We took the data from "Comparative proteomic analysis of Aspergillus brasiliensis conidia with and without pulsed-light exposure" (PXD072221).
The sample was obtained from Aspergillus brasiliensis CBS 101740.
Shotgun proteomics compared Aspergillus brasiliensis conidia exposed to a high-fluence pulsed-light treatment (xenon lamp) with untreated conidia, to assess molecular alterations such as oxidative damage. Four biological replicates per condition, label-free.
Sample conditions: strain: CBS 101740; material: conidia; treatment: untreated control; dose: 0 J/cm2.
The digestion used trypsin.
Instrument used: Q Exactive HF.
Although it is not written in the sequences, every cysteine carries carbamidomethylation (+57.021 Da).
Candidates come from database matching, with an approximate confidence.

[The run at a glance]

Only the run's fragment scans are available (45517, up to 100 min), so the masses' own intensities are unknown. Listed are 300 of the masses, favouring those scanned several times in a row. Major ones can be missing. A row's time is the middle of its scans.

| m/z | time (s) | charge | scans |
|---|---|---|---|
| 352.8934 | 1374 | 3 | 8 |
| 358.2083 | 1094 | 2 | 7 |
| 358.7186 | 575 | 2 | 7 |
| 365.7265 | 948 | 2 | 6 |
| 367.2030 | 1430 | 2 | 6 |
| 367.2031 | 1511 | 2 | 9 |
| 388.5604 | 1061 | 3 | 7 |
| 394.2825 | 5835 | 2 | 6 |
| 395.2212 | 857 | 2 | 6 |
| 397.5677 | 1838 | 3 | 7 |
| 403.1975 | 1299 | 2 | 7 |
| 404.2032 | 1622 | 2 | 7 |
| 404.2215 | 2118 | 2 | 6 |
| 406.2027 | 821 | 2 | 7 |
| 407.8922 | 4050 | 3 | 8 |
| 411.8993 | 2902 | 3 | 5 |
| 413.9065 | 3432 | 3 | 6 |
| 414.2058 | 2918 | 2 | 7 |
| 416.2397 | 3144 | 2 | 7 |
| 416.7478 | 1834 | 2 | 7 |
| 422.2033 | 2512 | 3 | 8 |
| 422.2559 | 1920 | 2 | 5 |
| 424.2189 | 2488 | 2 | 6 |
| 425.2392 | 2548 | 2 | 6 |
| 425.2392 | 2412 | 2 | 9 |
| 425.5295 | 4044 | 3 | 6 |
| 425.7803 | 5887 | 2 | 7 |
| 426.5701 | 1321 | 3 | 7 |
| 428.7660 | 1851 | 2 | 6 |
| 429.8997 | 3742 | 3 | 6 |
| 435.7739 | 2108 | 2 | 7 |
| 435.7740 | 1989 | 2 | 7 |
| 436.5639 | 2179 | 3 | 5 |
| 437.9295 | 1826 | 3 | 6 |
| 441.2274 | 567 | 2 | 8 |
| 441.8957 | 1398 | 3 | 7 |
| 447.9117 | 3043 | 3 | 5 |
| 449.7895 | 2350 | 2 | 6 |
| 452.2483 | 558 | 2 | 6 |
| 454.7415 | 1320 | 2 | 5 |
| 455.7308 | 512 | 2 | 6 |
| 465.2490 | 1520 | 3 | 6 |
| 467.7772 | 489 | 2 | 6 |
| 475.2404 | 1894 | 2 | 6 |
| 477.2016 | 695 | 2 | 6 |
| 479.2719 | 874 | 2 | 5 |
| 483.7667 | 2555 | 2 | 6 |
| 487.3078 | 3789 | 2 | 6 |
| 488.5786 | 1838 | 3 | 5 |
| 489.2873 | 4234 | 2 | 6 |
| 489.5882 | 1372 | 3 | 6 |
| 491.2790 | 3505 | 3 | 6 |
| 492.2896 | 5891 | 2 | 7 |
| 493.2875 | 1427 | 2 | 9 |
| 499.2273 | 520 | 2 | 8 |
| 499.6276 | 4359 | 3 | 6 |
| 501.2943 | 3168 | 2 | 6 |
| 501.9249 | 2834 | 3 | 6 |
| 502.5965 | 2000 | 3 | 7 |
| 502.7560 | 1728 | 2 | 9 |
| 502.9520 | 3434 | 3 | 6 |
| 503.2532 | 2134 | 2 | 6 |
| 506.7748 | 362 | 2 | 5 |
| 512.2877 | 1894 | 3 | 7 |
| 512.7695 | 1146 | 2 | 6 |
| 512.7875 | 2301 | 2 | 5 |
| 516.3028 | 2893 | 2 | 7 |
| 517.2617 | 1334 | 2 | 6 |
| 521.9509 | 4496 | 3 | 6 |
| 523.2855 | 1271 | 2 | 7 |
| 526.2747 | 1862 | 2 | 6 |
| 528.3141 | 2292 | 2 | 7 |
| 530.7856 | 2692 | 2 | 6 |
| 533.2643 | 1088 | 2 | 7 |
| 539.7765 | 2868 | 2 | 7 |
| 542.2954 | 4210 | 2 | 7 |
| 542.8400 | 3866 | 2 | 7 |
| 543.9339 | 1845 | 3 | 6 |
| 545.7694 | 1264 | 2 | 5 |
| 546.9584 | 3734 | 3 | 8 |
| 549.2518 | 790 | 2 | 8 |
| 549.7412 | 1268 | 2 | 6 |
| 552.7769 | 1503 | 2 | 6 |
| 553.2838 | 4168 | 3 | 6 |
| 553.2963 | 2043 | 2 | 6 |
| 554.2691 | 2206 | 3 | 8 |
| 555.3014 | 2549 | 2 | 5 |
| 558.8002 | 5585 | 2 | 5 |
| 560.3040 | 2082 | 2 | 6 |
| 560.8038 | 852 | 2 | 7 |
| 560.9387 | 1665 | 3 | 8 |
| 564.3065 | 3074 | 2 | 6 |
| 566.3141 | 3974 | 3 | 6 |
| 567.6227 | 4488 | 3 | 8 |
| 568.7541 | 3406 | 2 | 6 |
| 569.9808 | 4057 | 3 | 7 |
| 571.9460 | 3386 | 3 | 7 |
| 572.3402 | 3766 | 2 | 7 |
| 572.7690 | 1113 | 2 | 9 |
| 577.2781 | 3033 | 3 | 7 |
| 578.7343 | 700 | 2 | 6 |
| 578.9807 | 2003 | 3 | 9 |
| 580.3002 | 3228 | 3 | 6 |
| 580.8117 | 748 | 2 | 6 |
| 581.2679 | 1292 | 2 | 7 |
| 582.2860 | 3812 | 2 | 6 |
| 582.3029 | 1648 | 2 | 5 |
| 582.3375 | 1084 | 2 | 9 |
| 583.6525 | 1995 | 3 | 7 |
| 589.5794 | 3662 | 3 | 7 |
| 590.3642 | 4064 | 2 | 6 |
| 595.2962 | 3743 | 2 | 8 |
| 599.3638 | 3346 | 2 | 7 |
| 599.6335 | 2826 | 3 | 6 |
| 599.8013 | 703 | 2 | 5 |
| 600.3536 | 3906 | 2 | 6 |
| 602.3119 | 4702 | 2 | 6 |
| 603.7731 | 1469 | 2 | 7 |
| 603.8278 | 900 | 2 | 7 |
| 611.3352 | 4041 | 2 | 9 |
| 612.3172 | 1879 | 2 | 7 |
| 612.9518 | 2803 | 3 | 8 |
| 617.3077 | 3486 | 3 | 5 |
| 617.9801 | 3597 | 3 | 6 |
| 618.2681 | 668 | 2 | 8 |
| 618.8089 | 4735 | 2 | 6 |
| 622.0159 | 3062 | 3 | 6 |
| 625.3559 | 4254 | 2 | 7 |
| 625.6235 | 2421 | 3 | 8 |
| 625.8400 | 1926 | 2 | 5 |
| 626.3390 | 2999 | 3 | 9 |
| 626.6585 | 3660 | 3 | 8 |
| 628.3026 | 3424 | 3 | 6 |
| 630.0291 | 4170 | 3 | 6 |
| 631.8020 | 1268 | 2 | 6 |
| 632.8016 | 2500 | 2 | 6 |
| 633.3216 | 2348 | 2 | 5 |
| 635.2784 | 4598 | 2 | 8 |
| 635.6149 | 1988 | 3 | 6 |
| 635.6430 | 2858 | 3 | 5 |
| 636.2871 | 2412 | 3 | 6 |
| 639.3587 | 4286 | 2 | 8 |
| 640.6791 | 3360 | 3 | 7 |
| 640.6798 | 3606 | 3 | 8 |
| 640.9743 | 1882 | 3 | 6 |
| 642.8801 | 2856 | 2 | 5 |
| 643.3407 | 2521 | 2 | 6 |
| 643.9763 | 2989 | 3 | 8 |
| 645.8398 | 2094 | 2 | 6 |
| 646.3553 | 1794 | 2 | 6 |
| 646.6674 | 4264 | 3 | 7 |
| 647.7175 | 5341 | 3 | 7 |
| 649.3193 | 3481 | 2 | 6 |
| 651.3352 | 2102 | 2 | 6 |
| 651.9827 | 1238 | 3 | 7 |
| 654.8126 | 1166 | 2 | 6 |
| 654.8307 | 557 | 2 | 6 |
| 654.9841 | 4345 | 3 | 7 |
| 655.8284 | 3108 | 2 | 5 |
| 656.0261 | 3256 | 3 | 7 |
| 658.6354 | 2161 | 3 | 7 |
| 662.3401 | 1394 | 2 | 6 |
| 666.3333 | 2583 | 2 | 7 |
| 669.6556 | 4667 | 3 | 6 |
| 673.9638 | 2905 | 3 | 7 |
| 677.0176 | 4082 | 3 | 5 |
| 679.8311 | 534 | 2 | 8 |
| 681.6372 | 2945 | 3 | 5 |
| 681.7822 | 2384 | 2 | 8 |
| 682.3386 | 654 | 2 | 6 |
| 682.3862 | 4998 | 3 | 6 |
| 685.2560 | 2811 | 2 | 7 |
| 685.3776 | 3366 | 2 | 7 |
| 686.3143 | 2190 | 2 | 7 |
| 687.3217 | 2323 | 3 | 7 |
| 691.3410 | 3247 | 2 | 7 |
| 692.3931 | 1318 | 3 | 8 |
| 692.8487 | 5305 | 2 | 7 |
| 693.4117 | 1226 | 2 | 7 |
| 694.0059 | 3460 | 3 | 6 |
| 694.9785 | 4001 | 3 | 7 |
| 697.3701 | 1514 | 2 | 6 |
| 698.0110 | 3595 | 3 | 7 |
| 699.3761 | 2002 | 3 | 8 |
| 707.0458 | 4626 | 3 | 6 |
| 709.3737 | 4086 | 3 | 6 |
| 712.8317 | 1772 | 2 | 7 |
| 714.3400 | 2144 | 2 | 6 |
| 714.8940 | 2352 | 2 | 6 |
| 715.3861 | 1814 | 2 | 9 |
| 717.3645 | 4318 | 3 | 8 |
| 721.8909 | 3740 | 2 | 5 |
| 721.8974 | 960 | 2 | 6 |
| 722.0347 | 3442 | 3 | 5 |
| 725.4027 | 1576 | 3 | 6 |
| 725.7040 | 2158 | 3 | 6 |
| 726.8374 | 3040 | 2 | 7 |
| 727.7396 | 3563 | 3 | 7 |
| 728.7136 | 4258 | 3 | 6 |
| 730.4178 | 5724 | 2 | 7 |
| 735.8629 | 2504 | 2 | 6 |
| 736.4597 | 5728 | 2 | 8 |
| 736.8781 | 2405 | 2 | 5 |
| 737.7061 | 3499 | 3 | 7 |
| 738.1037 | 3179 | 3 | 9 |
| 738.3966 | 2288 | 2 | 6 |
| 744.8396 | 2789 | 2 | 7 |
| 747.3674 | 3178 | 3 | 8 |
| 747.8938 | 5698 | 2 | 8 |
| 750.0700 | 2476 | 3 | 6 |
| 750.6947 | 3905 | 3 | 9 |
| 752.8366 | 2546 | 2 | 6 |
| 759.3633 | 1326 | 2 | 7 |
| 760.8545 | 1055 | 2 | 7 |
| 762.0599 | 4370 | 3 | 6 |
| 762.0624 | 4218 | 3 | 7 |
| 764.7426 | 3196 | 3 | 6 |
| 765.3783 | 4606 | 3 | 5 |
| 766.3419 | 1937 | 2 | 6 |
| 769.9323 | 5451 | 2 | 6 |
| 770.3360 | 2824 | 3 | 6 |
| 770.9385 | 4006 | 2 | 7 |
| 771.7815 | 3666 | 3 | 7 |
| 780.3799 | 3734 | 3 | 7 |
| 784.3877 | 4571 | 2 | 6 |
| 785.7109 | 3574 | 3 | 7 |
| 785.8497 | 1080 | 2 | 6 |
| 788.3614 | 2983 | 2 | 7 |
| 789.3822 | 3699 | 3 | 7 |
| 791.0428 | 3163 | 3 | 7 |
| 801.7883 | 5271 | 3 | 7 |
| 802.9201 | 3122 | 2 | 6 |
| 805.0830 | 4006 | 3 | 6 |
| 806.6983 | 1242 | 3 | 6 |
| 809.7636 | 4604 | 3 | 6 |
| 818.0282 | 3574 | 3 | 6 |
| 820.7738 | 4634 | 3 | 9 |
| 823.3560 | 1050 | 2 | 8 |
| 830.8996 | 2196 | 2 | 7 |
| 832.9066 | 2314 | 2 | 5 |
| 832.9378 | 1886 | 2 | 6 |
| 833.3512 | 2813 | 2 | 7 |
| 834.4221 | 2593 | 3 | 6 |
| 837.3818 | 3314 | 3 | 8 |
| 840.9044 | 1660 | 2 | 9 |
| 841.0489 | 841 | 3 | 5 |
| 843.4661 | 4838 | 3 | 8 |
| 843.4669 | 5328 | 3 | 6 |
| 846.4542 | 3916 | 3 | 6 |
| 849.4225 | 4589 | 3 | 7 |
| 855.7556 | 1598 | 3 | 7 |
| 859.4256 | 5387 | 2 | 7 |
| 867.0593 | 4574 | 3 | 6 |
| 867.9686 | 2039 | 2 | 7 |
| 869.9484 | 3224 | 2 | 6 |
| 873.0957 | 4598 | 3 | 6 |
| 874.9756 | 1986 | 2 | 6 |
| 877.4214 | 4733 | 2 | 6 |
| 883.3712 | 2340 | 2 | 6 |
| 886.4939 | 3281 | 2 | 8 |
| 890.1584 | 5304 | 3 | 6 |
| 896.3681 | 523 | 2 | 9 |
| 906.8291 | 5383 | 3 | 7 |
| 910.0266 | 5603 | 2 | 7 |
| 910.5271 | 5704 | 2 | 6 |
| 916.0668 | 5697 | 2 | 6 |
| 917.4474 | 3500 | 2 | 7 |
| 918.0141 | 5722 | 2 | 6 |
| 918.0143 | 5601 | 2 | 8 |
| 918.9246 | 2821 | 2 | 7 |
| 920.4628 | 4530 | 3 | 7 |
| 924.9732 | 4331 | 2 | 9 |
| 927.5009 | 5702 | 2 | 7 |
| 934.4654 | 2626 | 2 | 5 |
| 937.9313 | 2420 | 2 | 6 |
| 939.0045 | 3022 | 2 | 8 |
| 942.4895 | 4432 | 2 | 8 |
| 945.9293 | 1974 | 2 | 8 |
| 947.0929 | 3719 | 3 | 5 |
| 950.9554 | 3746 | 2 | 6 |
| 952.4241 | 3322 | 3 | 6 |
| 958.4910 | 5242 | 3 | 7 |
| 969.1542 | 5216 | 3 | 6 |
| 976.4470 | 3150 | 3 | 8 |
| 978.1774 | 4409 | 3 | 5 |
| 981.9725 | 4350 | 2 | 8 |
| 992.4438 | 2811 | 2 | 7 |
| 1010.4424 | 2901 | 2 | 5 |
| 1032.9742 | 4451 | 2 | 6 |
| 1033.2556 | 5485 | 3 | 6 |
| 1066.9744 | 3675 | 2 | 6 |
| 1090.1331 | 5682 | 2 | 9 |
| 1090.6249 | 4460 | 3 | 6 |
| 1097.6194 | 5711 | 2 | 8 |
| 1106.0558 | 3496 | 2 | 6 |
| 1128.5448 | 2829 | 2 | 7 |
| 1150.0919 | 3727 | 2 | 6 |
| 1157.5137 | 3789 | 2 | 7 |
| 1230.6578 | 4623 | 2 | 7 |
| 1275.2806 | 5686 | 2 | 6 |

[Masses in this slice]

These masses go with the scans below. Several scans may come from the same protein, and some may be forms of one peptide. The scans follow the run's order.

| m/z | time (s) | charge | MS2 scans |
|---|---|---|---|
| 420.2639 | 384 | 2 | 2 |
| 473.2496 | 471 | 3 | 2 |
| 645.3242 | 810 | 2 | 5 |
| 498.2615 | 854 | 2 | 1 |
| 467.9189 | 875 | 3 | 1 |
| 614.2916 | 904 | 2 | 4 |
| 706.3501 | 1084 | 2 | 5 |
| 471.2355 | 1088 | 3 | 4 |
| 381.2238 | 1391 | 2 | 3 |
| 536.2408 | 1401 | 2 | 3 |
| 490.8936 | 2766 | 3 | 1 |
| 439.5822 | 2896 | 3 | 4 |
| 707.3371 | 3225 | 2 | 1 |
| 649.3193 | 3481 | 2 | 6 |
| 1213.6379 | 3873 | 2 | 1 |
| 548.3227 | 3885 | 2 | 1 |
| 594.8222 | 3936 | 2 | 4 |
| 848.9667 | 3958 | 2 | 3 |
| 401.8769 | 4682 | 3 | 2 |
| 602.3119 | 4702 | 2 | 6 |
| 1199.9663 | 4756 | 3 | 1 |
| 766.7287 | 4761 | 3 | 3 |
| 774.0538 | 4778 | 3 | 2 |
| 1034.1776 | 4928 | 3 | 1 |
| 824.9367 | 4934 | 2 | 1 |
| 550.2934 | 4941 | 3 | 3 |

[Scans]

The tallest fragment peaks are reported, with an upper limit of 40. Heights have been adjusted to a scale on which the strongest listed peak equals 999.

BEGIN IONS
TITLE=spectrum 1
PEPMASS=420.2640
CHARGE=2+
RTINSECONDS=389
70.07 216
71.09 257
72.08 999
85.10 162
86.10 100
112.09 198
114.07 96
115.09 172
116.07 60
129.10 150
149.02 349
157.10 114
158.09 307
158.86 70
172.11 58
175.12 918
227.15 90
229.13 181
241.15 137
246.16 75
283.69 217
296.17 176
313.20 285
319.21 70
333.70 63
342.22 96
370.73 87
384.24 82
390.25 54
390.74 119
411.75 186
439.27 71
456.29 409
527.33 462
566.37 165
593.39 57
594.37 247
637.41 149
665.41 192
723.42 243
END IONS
Annotation:
  70.07 P immonium
  72.08 V immonium
  86.10 L/I immonium
  112.09 R-NH3 immonium
  129.10 a2
  157.10 b2
  158.09 y1-NH3
  175.12 y1
  229.13 y2-NH3
  241.15 b5^2+
  246.16 y2
  296.17 b3-NH3
  313.20 b3
  333.70 y6-NH3^2+
  342.22 y6^2+
  370.73 y7^2+
  384.24 b4
  411.75 precursor-NH3^2+
  439.27 y4-NH3
  456.29 y4
  527.33 y5
  566.37 a6
  594.37 b6
  637.41 a7
  665.41 b7
  723.42 y7-NH3
Putative IDs:
1. VGRAPIAR	99%

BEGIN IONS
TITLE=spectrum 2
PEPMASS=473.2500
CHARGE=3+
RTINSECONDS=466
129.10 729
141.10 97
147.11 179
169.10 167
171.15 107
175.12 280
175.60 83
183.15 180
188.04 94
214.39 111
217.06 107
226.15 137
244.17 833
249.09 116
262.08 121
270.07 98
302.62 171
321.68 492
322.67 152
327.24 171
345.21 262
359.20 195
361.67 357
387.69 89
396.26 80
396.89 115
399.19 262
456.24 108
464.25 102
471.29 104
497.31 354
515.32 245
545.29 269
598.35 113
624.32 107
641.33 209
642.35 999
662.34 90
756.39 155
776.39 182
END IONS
Annotation:
  129.10 y1-H2O
  141.10 int. PA-CO
  147.11 y1
  169.10 int. PA
  226.15 y2-H2O
  244.17 y2
  249.09 int. TM[Oxidation]
  262.08 int. M[Oxidation]N
  321.68 y6^2+
  322.67 b6-H2O^2+
  327.24 b3
  345.21 y3
  396.26 b4-H2O
  399.19 int. PAET
  456.24 y4-H2O
  497.31 b5-H2O
  515.32 b5
  545.29 y5
  598.35 b6-CH4SO
  624.32 y6-H2O
  642.35 y6
  756.39 y7
  776.39 b7
Putative IDs:
1. KVVSTM[Oxidation]NPAETPK	99%

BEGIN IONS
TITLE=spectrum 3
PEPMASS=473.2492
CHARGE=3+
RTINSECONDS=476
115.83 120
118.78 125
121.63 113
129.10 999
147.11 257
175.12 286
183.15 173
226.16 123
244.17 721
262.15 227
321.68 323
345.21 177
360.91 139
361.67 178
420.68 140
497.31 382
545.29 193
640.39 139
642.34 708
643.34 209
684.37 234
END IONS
The same precursor as scan 2 and at about the same time. The peaks in common include that scan's y1, y2, y3, y5, y6 and y6^2+.
Annotation:
  129.10 y1-H2O
  147.11 y1
  226.16 y2-H2O
  244.17 y2
  321.68 y6^2+
  345.21 y3
  497.31 b5-H2O
  545.29 y5
  642.34 y6
Putative IDs:
1. KVVSTM[Oxidation]NPAETPK	90%

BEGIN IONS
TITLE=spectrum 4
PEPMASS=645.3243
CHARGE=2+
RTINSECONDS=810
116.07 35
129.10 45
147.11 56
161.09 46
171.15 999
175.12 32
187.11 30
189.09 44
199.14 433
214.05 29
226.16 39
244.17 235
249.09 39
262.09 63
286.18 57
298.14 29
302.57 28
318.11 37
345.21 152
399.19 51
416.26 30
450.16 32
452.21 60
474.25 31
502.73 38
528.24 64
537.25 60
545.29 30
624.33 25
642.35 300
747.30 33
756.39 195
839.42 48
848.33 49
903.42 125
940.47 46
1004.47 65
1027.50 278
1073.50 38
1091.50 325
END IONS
Against scan 3, the neutral mass is about 128.09 Da lighter. Recurring here: that scan's y1, y2, y3, y5 and y6.
Annotation:
  129.10 y1-H2O
  147.11 y1
  161.09 int. ST-CO
  171.15 a2
  187.11 int. VS
  189.09 int. ST
  199.14 b2
  226.16 y2-H2O
  244.17 y2
  249.09 int. TM[Oxidation]
  262.09 int. M[Oxidation]N
  286.18 b3
  298.14 int. PAE
  345.21 y3
  399.19 int. PAET
  450.16 int. STM[Oxidation]N
  452.21 y8^2+
  474.25 y4
  502.73 y9^2+
  537.25 y10-H2O^2+
  545.29 y5
  624.33 y6-H2O
  642.35 y6
  756.39 y7
  903.42 y8
  940.47 y9-CH4SO
  1004.47 y9
  1027.50 y10-CH4SO
  1073.50 y10-H2O
  1091.50 y10
Putative IDs:
1. VVSTM[Oxidation]NPAETPK	99%

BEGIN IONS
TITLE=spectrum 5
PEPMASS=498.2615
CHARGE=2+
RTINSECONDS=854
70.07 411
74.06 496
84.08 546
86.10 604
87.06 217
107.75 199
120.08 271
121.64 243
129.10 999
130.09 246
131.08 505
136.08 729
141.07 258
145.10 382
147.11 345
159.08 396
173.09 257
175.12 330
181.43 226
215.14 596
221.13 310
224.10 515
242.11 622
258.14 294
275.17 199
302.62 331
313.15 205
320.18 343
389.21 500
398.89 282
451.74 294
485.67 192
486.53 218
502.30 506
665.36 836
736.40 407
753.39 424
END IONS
Annotation:
  74.06 T immonium
  84.08 K-NH3 immonium
  86.10 L/I immonium
  87.06 N immonium
  129.10 y1-H2O
  130.09 y1-NH3
  131.08 a2
  136.08 Y immonium
  141.07 b2-H2O
  145.10 int. TA-CO
  147.11 y1
  159.08 b2
  173.09 int. TA
  242.11 b3-H2O
  258.14 y2-NH3
  275.17 y2
  313.15 b4-H2O
  389.21 y3
  502.30 y4
  665.36 y5
  736.40 y6
Putative IDs:
1. GTTAYLNQK	99%

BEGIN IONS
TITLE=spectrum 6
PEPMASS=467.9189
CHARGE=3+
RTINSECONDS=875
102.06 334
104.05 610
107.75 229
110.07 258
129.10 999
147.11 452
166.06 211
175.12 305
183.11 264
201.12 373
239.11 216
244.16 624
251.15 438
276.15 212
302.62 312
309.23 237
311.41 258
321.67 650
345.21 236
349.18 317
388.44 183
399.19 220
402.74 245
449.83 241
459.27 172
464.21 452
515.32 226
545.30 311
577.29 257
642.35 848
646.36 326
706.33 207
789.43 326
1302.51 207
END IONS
Compared with scan 3, the neutral mass is about 15.99 Da lighter. The peaks in common include scan 3's y1, y2, y3, y6 and y6^2+.
Annotation:
  102.06 E immonium
  104.05 M immonium
  129.10 y1-H2O
  147.11 y1
  244.16 y2
  309.23 b3-H2O
  321.67 y6^2+
  345.21 y3
  399.19 int. PAET
  515.32 b5
  642.35 y6
  646.36 b6
Putative IDs:
1. KVVSTMNPAETPK	99%

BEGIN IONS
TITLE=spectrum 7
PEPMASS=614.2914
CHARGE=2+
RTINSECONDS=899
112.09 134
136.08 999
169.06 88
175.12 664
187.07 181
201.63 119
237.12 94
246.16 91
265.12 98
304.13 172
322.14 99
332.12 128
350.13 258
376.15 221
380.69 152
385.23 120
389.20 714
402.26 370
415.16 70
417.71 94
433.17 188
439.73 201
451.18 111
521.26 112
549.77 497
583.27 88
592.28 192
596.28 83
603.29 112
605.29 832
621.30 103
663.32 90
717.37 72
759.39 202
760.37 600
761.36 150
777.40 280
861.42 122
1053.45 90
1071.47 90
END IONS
Annotation:
  112.09 R-NH3 immonium
  136.08 Y immonium
  169.06 b2-H2O
  175.12 y1
  187.07 b2
  237.12 int. YT-CO
  265.12 int. YT
  322.14 a3
  332.12 b3-H2O
  350.13 b3
  376.15 int. PYD
  380.69 y6-NH3^2+
  385.23 y3-NH3
  389.20 y6^2+
  402.26 y3
  433.17 b4-H2O
  439.73 y7^2+
  451.18 b4
  521.26 y8^2+
  549.77 y9^2+
  603.29 int. PYDAR
  605.29 precursor-H2O^2+
  663.32 y5-NH3
  759.39 y6-H2O
  760.37 y6-NH3
  777.40 y6
  861.42 y7-NH3
  1053.45 b9
Putative IDs:
1. EGYTPYDARR	99%

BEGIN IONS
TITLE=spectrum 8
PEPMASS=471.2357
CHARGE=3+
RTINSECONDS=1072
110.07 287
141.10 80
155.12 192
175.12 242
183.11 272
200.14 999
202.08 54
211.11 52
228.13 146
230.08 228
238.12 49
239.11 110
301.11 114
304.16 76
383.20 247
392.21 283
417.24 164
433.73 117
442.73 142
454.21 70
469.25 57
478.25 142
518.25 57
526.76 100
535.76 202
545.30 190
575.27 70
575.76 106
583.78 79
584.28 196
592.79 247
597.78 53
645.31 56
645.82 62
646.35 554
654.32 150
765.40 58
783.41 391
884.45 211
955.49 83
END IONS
Annotation:
  110.07 H immonium
  175.12 y1
  200.14 a2
  202.08 int. ND-CO
  211.11 b2-NH3
  228.13 b2
  230.08 int. ND
  239.11 int. TH
  301.11 int. NDA
  304.16 y2
  383.20 y6-H2O^2+
  392.21 y6^2+
  417.24 y3
  433.73 y7-H2O^2+
  442.73 y7^2+
  469.25 y8-H2O^2+
  478.25 y8^2+
  526.76 y9-H2O^2+
  535.76 y9^2+
  545.30 y4
  583.78 y10-H2O^2+
  584.28 y10-NH3^2+
  592.79 y10^2+
  646.35 y5
  765.40 y6-H2O
  783.41 y6
  884.45 y7
  955.49 y8
Putative IDs:
1. NLNDATHTQLER	99%

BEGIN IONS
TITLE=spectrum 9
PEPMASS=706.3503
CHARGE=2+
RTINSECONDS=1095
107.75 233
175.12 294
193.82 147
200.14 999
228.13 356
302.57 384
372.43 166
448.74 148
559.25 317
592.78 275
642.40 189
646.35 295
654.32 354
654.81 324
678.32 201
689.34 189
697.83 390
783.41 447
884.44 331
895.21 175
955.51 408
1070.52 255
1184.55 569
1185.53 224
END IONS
Same neutral mass as scan 8, at another charge and at about the same time. Shared peaks include that scan's b2, y1, y5, y6, y7, y8 and y10^2+.
Annotation:
  175.12 y1
  200.14 a2
  228.13 b2
  592.78 y10^2+
  646.35 y5
  697.83 precursor-NH3^2+
  783.41 y6
  884.44 y7
  955.51 y8
  1070.52 y9
  1184.55 y10
Putative IDs:
1. NLNDATHTQLER	99%

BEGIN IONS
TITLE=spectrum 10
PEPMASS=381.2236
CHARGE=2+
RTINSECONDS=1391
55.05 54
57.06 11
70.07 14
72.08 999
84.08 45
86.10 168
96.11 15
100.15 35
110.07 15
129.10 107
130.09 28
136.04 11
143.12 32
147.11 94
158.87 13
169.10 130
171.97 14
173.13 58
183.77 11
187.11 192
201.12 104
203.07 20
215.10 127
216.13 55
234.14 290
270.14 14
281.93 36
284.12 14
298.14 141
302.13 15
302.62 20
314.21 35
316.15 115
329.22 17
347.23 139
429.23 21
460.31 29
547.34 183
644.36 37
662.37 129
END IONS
Annotation:
  72.08 V immonium
  84.08 K-NH3 immonium
  86.10 L/I immonium
  129.10 y1-H2O
  130.09 y1-NH3
  147.11 y1
  173.13 int. SL-CO
  187.11 a2
  201.12 int. SL
  203.07 int. DS
  215.10 b2
  216.13 y2-H2O
  234.14 y2
  284.12 b3-H2O
  298.14 int. DSL-H2O
  302.13 b3
  314.21 int. SLL
  316.15 int. DSL
  329.22 y3-H2O
  347.23 y3
  429.23 int. DSLL
  460.31 y4
  547.34 y5
  644.36 y6-H2O
  662.37 y6
Putative IDs:
1. VDSLLSK	99%

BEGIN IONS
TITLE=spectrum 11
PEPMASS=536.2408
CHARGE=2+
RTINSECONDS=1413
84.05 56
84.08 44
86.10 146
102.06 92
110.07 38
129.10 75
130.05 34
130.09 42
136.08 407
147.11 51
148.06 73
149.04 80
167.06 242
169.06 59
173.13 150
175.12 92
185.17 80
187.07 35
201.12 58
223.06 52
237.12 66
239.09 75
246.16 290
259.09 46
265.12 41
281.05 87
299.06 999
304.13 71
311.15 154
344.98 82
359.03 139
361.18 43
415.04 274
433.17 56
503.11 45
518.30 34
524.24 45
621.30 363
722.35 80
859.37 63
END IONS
Compared with scan 7, this peptide measures about 156.10 Da lighter. Shared peaks include that scan's b2 and y1. Moved by the same mass, divided by the ion's charge: scan 7's y3 to 246.16 (y2 here), y6 to 621.30 (y5 here), y6^2+ to 311.15 (y5^2+ here).
Annotation:
  84.05 E-H2O immonium
  102.06 a1
  136.08 Y immonium
  169.06 b2-H2O
  175.12 y1
  187.07 b2
  246.16 y2
  311.15 y5^2+
  361.18 y3
  433.17 b4-H2O
  524.24 y4
  621.30 y5
  722.35 y6
Putative IDs:
1. EGYTPYDAR	99%

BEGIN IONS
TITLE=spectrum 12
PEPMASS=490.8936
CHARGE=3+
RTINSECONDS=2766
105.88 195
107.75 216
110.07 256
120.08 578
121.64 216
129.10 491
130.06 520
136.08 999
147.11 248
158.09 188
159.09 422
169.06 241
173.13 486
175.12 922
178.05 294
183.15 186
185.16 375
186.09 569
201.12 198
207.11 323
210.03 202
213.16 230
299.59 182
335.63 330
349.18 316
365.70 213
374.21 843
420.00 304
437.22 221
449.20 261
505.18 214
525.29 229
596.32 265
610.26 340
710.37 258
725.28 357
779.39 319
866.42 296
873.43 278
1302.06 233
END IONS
Annotation:
  136.08 Y immonium
  158.09 y1-NH3
  159.09 W immonium
  175.12 y1
  185.16 a2
  213.16 b2
  349.18 y3
  610.26 y5
  725.28 y6
Putative IDs:
1. LVSPYWDCTSSR	90%
Likely interfering peptide: ANLLSVYNAAAHAR (3+, m/z 490.93): b2 186.09, y5 525.29, y6 596.32, y7 710.37, y8 873.43

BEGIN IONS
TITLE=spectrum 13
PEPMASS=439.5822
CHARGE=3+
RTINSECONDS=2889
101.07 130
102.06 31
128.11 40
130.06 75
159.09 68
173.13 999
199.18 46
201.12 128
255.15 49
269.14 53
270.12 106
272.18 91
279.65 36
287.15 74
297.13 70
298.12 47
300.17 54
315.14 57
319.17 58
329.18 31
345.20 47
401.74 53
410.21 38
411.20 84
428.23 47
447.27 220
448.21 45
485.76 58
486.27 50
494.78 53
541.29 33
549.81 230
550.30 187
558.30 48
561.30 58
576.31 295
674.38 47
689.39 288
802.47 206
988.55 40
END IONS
Annotation:
  101.07 Q immonium
  102.06 E immonium
  159.09 W immonium
  173.13 a2
  201.12 b2
  272.18 int. WL-CO
  279.65 y5-H2O^2+
  287.15 int. QW-CO
  300.17 int. WL
  315.14 int. QW
  329.18 b3
  345.20 y6^2+
  401.74 y7^2+
  428.23 int. LQW
  447.27 y4
  486.27 y8-NH3^2+
  494.78 y8^2+
  549.81 y9-H2O^2+
  550.30 y9-NH3^2+
  558.30 y5-H2O
  576.31 y5
  689.39 y6
  802.47 y7
  988.55 y8
Putative IDs:
1. SLQWLLESGRK	99%

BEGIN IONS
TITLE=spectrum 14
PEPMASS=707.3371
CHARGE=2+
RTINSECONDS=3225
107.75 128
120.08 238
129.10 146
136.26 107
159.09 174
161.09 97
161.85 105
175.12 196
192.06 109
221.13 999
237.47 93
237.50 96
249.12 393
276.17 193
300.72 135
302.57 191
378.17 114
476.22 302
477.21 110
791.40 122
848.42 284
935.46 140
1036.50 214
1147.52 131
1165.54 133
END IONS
Annotation:
  120.08 F immonium
  159.09 W immonium
  175.12 y1
  221.13 a2
  249.12 b2
  276.17 y2
  378.17 b3
  476.22 y3-H2O
  477.21 y3-NH3
  791.40 y6
  848.42 y7
  935.46 y8
  1036.50 y9
  1147.52 y10-H2O
  1165.54 y10
Putative IDs:
1. TFETSGPSLW[Dioxidation]TR	85%

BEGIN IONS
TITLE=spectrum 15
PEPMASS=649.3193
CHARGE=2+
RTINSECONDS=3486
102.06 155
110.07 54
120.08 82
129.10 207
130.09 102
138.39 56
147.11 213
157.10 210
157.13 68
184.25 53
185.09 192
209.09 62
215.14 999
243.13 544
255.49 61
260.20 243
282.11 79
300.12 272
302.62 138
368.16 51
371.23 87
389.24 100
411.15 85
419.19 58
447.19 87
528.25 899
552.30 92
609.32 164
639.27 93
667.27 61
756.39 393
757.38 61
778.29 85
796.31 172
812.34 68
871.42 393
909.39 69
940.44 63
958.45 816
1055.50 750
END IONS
Annotation:
  102.06 E immonium
  120.08 F immonium
  129.10 y1-H2O
  130.09 y1-NH3
  147.11 y1
  157.10 int. PS-CO
  185.09 int. PS
  215.14 a2
  243.13 b2
  260.20 y2
  282.11 int. PSD-H2O
  300.12 int. PSD
  368.16 int. FGY
  371.23 y3-H2O
  389.24 y3
  447.19 int. PSDF
  528.25 y9^2+
  552.30 y4
  609.32 y5
  667.27 int. PSDFGY
  756.39 y6
  871.42 y7
  909.39 b8
  940.44 y8-H2O
  958.45 y8
  1055.50 y9
Putative IDs:
1. IEPSDFGYELK	99%

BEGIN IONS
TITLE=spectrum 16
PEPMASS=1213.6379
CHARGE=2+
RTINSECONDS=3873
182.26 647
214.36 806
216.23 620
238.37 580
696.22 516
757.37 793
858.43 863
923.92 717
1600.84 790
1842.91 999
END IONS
Annotation:
  757.37 y6
  858.43 y7
  1600.84 y14
  1842.91 y17
Putative IDs:
1. KENVLANGPAFTNLVTPENLER	60%

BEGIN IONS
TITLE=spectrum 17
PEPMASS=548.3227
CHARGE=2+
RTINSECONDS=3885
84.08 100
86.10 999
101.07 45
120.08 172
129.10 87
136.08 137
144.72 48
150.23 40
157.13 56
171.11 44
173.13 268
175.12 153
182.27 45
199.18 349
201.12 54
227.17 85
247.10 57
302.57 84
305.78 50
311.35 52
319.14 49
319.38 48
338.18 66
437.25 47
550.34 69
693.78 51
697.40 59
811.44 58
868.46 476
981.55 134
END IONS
Annotation: no ion series assigned
Putative IDs: unidentified

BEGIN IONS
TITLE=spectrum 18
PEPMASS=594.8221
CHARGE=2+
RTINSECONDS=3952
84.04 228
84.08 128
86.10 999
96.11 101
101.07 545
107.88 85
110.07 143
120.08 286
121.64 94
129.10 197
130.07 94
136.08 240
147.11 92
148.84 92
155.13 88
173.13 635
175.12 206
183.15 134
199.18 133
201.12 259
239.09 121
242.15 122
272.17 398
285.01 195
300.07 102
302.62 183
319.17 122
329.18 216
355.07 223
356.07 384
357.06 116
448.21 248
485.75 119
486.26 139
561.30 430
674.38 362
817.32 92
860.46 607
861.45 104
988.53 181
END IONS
Against scan 13, this peptide measures about 128.10 Da lighter. Shared peaks include scan 13's b2 and b3. Moved by the same mass: that scan's y4 to 319.17 (y3 here), y5 to 448.21 (y4 here), y6 to 561.30 (y5 here), y7 to 674.38 (y6 here), y8 to 860.46 (y7 here).
Annotation:
  84.04 E-H2O immonium
  86.10 L/I immonium
  101.07 Q immonium
  173.13 a2
  175.12 y1
  201.12 b2
  242.15 int. LQ
  319.17 y3
  329.18 b3
  448.21 y4
  485.75 y8-H2O^2+
  486.26 y8-H2O^2+ iso1
  561.30 y5
  674.38 y6
  860.46 y7
  988.53 y8
Putative IDs:
1. SLQWLLESGR	99%

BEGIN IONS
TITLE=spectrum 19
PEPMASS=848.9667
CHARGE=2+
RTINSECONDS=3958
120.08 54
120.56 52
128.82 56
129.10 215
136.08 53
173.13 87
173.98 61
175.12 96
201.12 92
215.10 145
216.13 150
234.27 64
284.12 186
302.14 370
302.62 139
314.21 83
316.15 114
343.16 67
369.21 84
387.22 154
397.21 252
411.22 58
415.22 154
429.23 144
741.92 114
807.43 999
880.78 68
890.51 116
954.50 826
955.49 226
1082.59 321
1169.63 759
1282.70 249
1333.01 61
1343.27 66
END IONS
Relative to scan 10, the neutral mass is about 935.49 Da heavier. Shared peaks include that scan's b2 and b3. Shifted by that mass: that scan's y1 to 1082.59 (y9 here), y2 to 1169.63 (y10 here), y3 to 1282.70 (y11 here).
Annotation:
  120.08 F immonium
  136.08 Y immonium
  173.13 int. SL-CO
  175.12 y1
  201.12 int. SL
  215.10 b2
  216.13 int. SK
  284.12 b3-H2O
  302.14 b3
  314.21 int. SLL
  316.15 int. DSL
  387.22 a4
  397.21 b4-H2O
  415.22 b4
  429.23 int. DSLL
  741.92 y13^2+
  807.43 y7
  890.51 b8
  954.50 y8
  1082.59 y9
  1169.63 y10
  1282.70 y11
Putative IDs:
1. VDSLLSKFPTSLYAR	99%

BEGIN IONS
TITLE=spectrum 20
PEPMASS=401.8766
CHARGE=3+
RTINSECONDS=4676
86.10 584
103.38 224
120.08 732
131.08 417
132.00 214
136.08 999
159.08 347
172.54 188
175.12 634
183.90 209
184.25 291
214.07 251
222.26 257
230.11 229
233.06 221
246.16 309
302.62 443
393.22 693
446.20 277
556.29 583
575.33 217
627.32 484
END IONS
Annotation:
  86.10 L/I immonium
  120.08 F immonium
  131.08 a2
  136.08 Y immonium
  159.08 b2
  175.12 y1
  230.11 b3
  246.16 y2
  393.22 y3
  446.20 b5-H2O
  556.29 y4
  627.32 y5
Putative IDs:
1. SAASFLAYFAR	99%

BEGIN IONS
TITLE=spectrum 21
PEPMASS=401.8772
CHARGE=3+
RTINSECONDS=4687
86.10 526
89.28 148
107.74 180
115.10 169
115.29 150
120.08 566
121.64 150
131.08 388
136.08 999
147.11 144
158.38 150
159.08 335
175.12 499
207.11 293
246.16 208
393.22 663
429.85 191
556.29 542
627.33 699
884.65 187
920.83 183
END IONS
Same precursor as scan 20 and at about the same time. Recurring here: that scan's b2, y1, y2, y3, y4 and y5.
Annotation:
  86.10 L/I immonium
  120.08 F immonium
  131.08 a2
  136.08 Y immonium
  159.08 b2
  175.12 y1
  246.16 y2
  393.22 y3
  556.29 y4
  627.33 y5
Putative IDs:
1. SAASFLAYFAR	99%

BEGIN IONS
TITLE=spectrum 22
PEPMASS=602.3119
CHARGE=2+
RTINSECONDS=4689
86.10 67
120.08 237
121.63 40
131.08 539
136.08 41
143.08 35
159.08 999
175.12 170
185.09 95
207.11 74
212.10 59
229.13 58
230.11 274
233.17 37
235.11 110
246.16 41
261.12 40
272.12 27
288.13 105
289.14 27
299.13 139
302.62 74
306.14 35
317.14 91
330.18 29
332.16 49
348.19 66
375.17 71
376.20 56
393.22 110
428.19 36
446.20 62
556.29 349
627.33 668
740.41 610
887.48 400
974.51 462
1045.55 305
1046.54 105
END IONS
Same neutral mass as scan 21, in a different charge state and at about the same time. Shared peaks include scan 21's b2, y1, y2, y3, y4 and y5.
Annotation:
  86.10 L/I immonium
  120.08 F immonium
  131.08 a2
  136.08 Y immonium
  143.08 int. AA
  159.08 b2
  175.12 y1
  207.11 int. SF-CO
  212.10 b3-H2O
  229.13 y2-NH3
  230.11 b3
  235.11 int. SF
  246.16 y2
  288.13 int. ASF-H2O
  299.13 b4-H2O
  306.14 int. ASF
  317.14 b4
  348.19 int. SFL
  376.20 y3-NH3
  393.22 y3
  446.20 b5-H2O
  556.29 y4
  627.33 y5
  740.41 y6
  887.48 y7
  974.51 y8
  1045.55 y9
Putative IDs:
1. SAASFLAYFAR	99%

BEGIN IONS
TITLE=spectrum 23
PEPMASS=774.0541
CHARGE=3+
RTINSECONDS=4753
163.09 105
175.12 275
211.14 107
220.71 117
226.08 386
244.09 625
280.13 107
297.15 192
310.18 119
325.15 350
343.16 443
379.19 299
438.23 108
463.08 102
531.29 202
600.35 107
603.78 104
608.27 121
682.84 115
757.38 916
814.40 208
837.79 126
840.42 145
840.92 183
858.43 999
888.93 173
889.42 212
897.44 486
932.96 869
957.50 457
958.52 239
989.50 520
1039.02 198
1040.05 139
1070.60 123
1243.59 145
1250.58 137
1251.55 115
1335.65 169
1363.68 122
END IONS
Annotation: no ion series assigned
Putative IDs: no peptide assigned

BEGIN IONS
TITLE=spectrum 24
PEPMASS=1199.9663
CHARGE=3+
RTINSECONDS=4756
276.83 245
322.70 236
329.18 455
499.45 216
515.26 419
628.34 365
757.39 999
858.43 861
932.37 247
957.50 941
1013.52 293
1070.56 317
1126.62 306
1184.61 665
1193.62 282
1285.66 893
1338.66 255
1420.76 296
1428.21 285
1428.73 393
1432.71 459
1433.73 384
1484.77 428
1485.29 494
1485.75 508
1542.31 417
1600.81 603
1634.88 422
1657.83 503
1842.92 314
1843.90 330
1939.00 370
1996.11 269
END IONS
Annotation:
  329.18 b3
  515.26 b4
  628.34 b5
  757.39 y6
  858.43 y7
  957.50 b8
  1070.56 y9
  1184.61 y10
  1193.62 precursor-NH3^3+
  1285.66 y11
  1428.21 y26^2+
  1432.71 y12
  1484.77 y27^2+
  1485.75 y13-H2O
  1600.81 y14
  1657.83 y15
  1842.92 y17
  1939.00 b17
Putative IDs:
1. SLQWLLESGRKENVLANGPAFTNLVTPENLER isolated at M+2	80%
2. SLQWLLESGRKENVLAN[Deamidated]GPAFTNLVTPENLER isolated at M+1	5%
Either deamidation, or the instrument picked a heavier isotope.

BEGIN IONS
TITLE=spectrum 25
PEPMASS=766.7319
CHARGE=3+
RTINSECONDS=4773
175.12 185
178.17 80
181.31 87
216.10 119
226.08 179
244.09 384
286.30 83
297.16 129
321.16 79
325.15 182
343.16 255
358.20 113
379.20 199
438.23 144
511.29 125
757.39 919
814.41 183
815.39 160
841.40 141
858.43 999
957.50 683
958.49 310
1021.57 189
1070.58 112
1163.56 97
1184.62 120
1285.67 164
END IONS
Annotation:
  175.12 y1
  216.10 a2
  226.08 b2-H2O
  244.09 b2
  325.15 b3-H2O
  343.16 b3
  379.20 y6^2+
  438.23 b4-H2O
  757.39 y6
  841.40 y7-NH3
  858.43 y7
  957.50 y8
  1070.58 y9
  1184.62 y10
  1285.67 y11
Putative IDs:
1. ENVLANGPAFTNLVTPENLER	90%

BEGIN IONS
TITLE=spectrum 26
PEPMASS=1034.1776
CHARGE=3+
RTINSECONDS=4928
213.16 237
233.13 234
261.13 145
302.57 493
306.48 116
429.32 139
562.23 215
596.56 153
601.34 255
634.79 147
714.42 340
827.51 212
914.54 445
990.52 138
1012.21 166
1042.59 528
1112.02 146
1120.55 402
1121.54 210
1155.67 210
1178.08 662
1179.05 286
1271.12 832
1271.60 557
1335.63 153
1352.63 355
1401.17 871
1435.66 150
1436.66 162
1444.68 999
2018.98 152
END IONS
Annotation:
  213.16 b2
  562.23 int. PYWD
  601.34 y5
  714.42 y6
  827.51 y7
  914.54 y8
  1042.59 y9
  1112.02 y19-NH3^2+
  1120.55 y19^2+
  1155.67 y10
  1178.08 y20^2+
  1271.12 y21^2+
  1352.63 y22^2+
  1401.17 y23^2+
  1435.66 y24-H2O^2+
  1444.68 y24^2+
Putative IDs:
1. LVSPYWDCTSSRNDTYIQSLLNQALR	90%

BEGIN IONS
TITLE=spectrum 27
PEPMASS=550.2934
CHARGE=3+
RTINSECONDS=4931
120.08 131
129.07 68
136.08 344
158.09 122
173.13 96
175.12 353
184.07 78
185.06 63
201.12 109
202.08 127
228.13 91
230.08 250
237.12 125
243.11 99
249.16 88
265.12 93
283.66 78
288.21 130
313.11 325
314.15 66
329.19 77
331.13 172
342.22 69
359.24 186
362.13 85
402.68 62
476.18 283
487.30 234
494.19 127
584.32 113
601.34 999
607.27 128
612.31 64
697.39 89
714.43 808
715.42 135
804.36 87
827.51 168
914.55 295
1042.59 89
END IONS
Relative to scan 26, the neutral mass is about 1451.65 Da lighter. Shared peaks include scan 26's y5, y6, y7, y8 and y9.
Annotation:
  136.08 Y immonium
  158.09 y1-NH3
  173.13 int. SL-CO
  175.12 y1
  201.12 int. SL
  202.08 a2
  228.13 int. LN
  230.08 b2
  237.12 int. TY-CO
  243.11 int. NQ
  265.12 int. TY
  288.21 y2
  313.11 b3-H2O
  314.15 int. NQA
  331.13 b3
  342.22 y3-NH3
  359.24 y3
  476.18 b4-H2O
  487.30 y4
  494.19 b4
  584.32 y5-NH3
  601.34 y5
  607.27 b5
  697.39 y6-NH3
  714.43 y6
  804.36 b7-H2O
  827.51 y7
  914.55 y8
  1042.59 y9
Putative IDs:
1. NDTYIQSLLNQALR	99%

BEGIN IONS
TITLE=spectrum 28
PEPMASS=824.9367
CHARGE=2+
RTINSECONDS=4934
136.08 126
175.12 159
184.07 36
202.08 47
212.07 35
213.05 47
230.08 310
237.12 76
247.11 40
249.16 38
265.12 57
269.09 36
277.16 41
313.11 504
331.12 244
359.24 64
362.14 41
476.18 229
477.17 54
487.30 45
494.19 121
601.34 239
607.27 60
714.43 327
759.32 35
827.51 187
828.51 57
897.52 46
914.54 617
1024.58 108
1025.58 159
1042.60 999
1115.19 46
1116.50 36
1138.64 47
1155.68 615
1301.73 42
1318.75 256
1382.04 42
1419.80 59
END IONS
The same neutral mass as scan 27, in a different charge state and at about the same time. Shared peaks include that scan's y1, y3, y4, y5, y6, y7, y8 and y9.
Annotation:
  136.08 Y immonium
  175.12 y1
  202.08 a2
  212.07 b2-H2O
  213.05 b2-NH3
  230.08 b2
  237.12 int. TY-CO
  247.11 int. TY-H2O
  249.16 int. YI-CO
  265.12 int. TY
  277.16 int. YI
  313.11 b3-H2O
  331.12 b3
  359.24 y3
  476.18 b4-H2O
  487.30 y4
  494.19 b4
  601.34 y5
  607.27 b5
  714.43 y6
  827.51 y7
  897.52 y8-NH3
  914.54 y8
  1025.58 y9-NH3
  1042.60 y9
  1155.68 y10
  1301.73 y11-NH3
  1318.75 y11
  1419.80 y12
Putative IDs:
1. NDTYIQSLLNQALR	99%

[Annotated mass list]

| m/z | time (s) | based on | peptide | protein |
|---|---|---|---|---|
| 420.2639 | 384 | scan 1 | VGRAPIAR | Cholesterol oxidase (A0A1L9URA2) |
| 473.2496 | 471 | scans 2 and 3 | KVVSTM[Oxidation]NPAETPK | Cholesterol oxidase (A0A1L9URA2) |
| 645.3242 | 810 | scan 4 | VVSTM[Oxidation]NPAETPK | Cholesterol oxidase (A0A1L9URA2) |
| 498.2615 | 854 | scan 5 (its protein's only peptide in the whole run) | GTTAYLNQK | proteasome endopeptidase complex (A0A1L9V1S1) (rests on one peptide) |
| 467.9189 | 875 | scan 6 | KVVSTMNPAETPK | Cholesterol oxidase (A0A1L9URA2) |
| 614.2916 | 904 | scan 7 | EGYTPYDARR | Cholesterol oxidase (A0A1L9URA2) |
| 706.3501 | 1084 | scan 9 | NLNDATHTQLER | Cholesterol oxidase (A0A1L9URA2) |
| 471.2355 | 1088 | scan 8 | NLNDATHTQLER | Cholesterol oxidase (A0A1L9URA2) |
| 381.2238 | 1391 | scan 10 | VDSLLSK | Cholesterol oxidase (A0A1L9URA2) |
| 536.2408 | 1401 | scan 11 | EGYTPYDAR | Cholesterol oxidase (A0A1L9URA2) |
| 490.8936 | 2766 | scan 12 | LVSPYWDCTSSR | Cholesterol oxidase (A0A1L9URA2) |
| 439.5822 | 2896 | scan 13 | SLQWLLESGRK | Cholesterol oxidase (A0A1L9URA2) |
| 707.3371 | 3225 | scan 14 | TFETSGPSLW[Dioxidation]TR | Cholesterol oxidase (A0A1L9URA2) |
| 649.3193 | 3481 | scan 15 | IEPSDFGYELK | Cholesterol oxidase (A0A1L9URA2) |
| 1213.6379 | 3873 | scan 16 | KENVLANGPAFTNLVTPENLER (uncertain) | Cholesterol oxidase (A0A1L9URA2), if the peptide is right |
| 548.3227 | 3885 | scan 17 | unassigned | - |
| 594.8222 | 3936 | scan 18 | SLQWLLESGR | Cholesterol oxidase (A0A1L9URA2) |
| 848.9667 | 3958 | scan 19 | VDSLLSKFPTSLYAR | Cholesterol oxidase (A0A1L9URA2) |
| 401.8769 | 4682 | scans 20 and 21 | SAASFLAYFAR | Cholesterol oxidase (A0A1L9URA2) |
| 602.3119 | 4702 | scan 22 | SAASFLAYFAR | Cholesterol oxidase (A0A1L9URA2) |
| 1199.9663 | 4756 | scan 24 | SLQWLLESGRKENVLANGPAFTNLVTPENLER isolated at M+2 (uncertain) | Cholesterol oxidase (A0A1L9URA2) |
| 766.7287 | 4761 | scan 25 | ENVLANGPAFTNLVTPENLER | Cholesterol oxidase (A0A1L9URA2) |
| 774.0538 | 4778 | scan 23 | unassigned | - |
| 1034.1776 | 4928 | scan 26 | LVSPYWDCTSSRNDTYIQSLLNQALR | Cholesterol oxidase (A0A1L9URA2) |
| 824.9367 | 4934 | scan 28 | NDTYIQSLLNQALR | Cholesterol oxidase (A0A1L9URA2) |
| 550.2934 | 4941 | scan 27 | NDTYIQSLLNQALR | Cholesterol oxidase (A0A1L9URA2) |

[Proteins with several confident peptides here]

- Scans 1, 2, 3, 4, 6, 7, 8, 9, 10, 11, 12, 13, 14, 15, 18, 19, 20, 21, 22, 24, 25, 26, 27 and 28: 18 peptides of Cholesterol oxidase (ASPBRDRAFT_204420, A0A1L9URA2). These scans cover residues 871-893, 896-906, 1010-1027, 1038-1050, 1094-1134, 1165-1176 and 1185-1216 of its 1305 residues. Scan 16 may belong here too.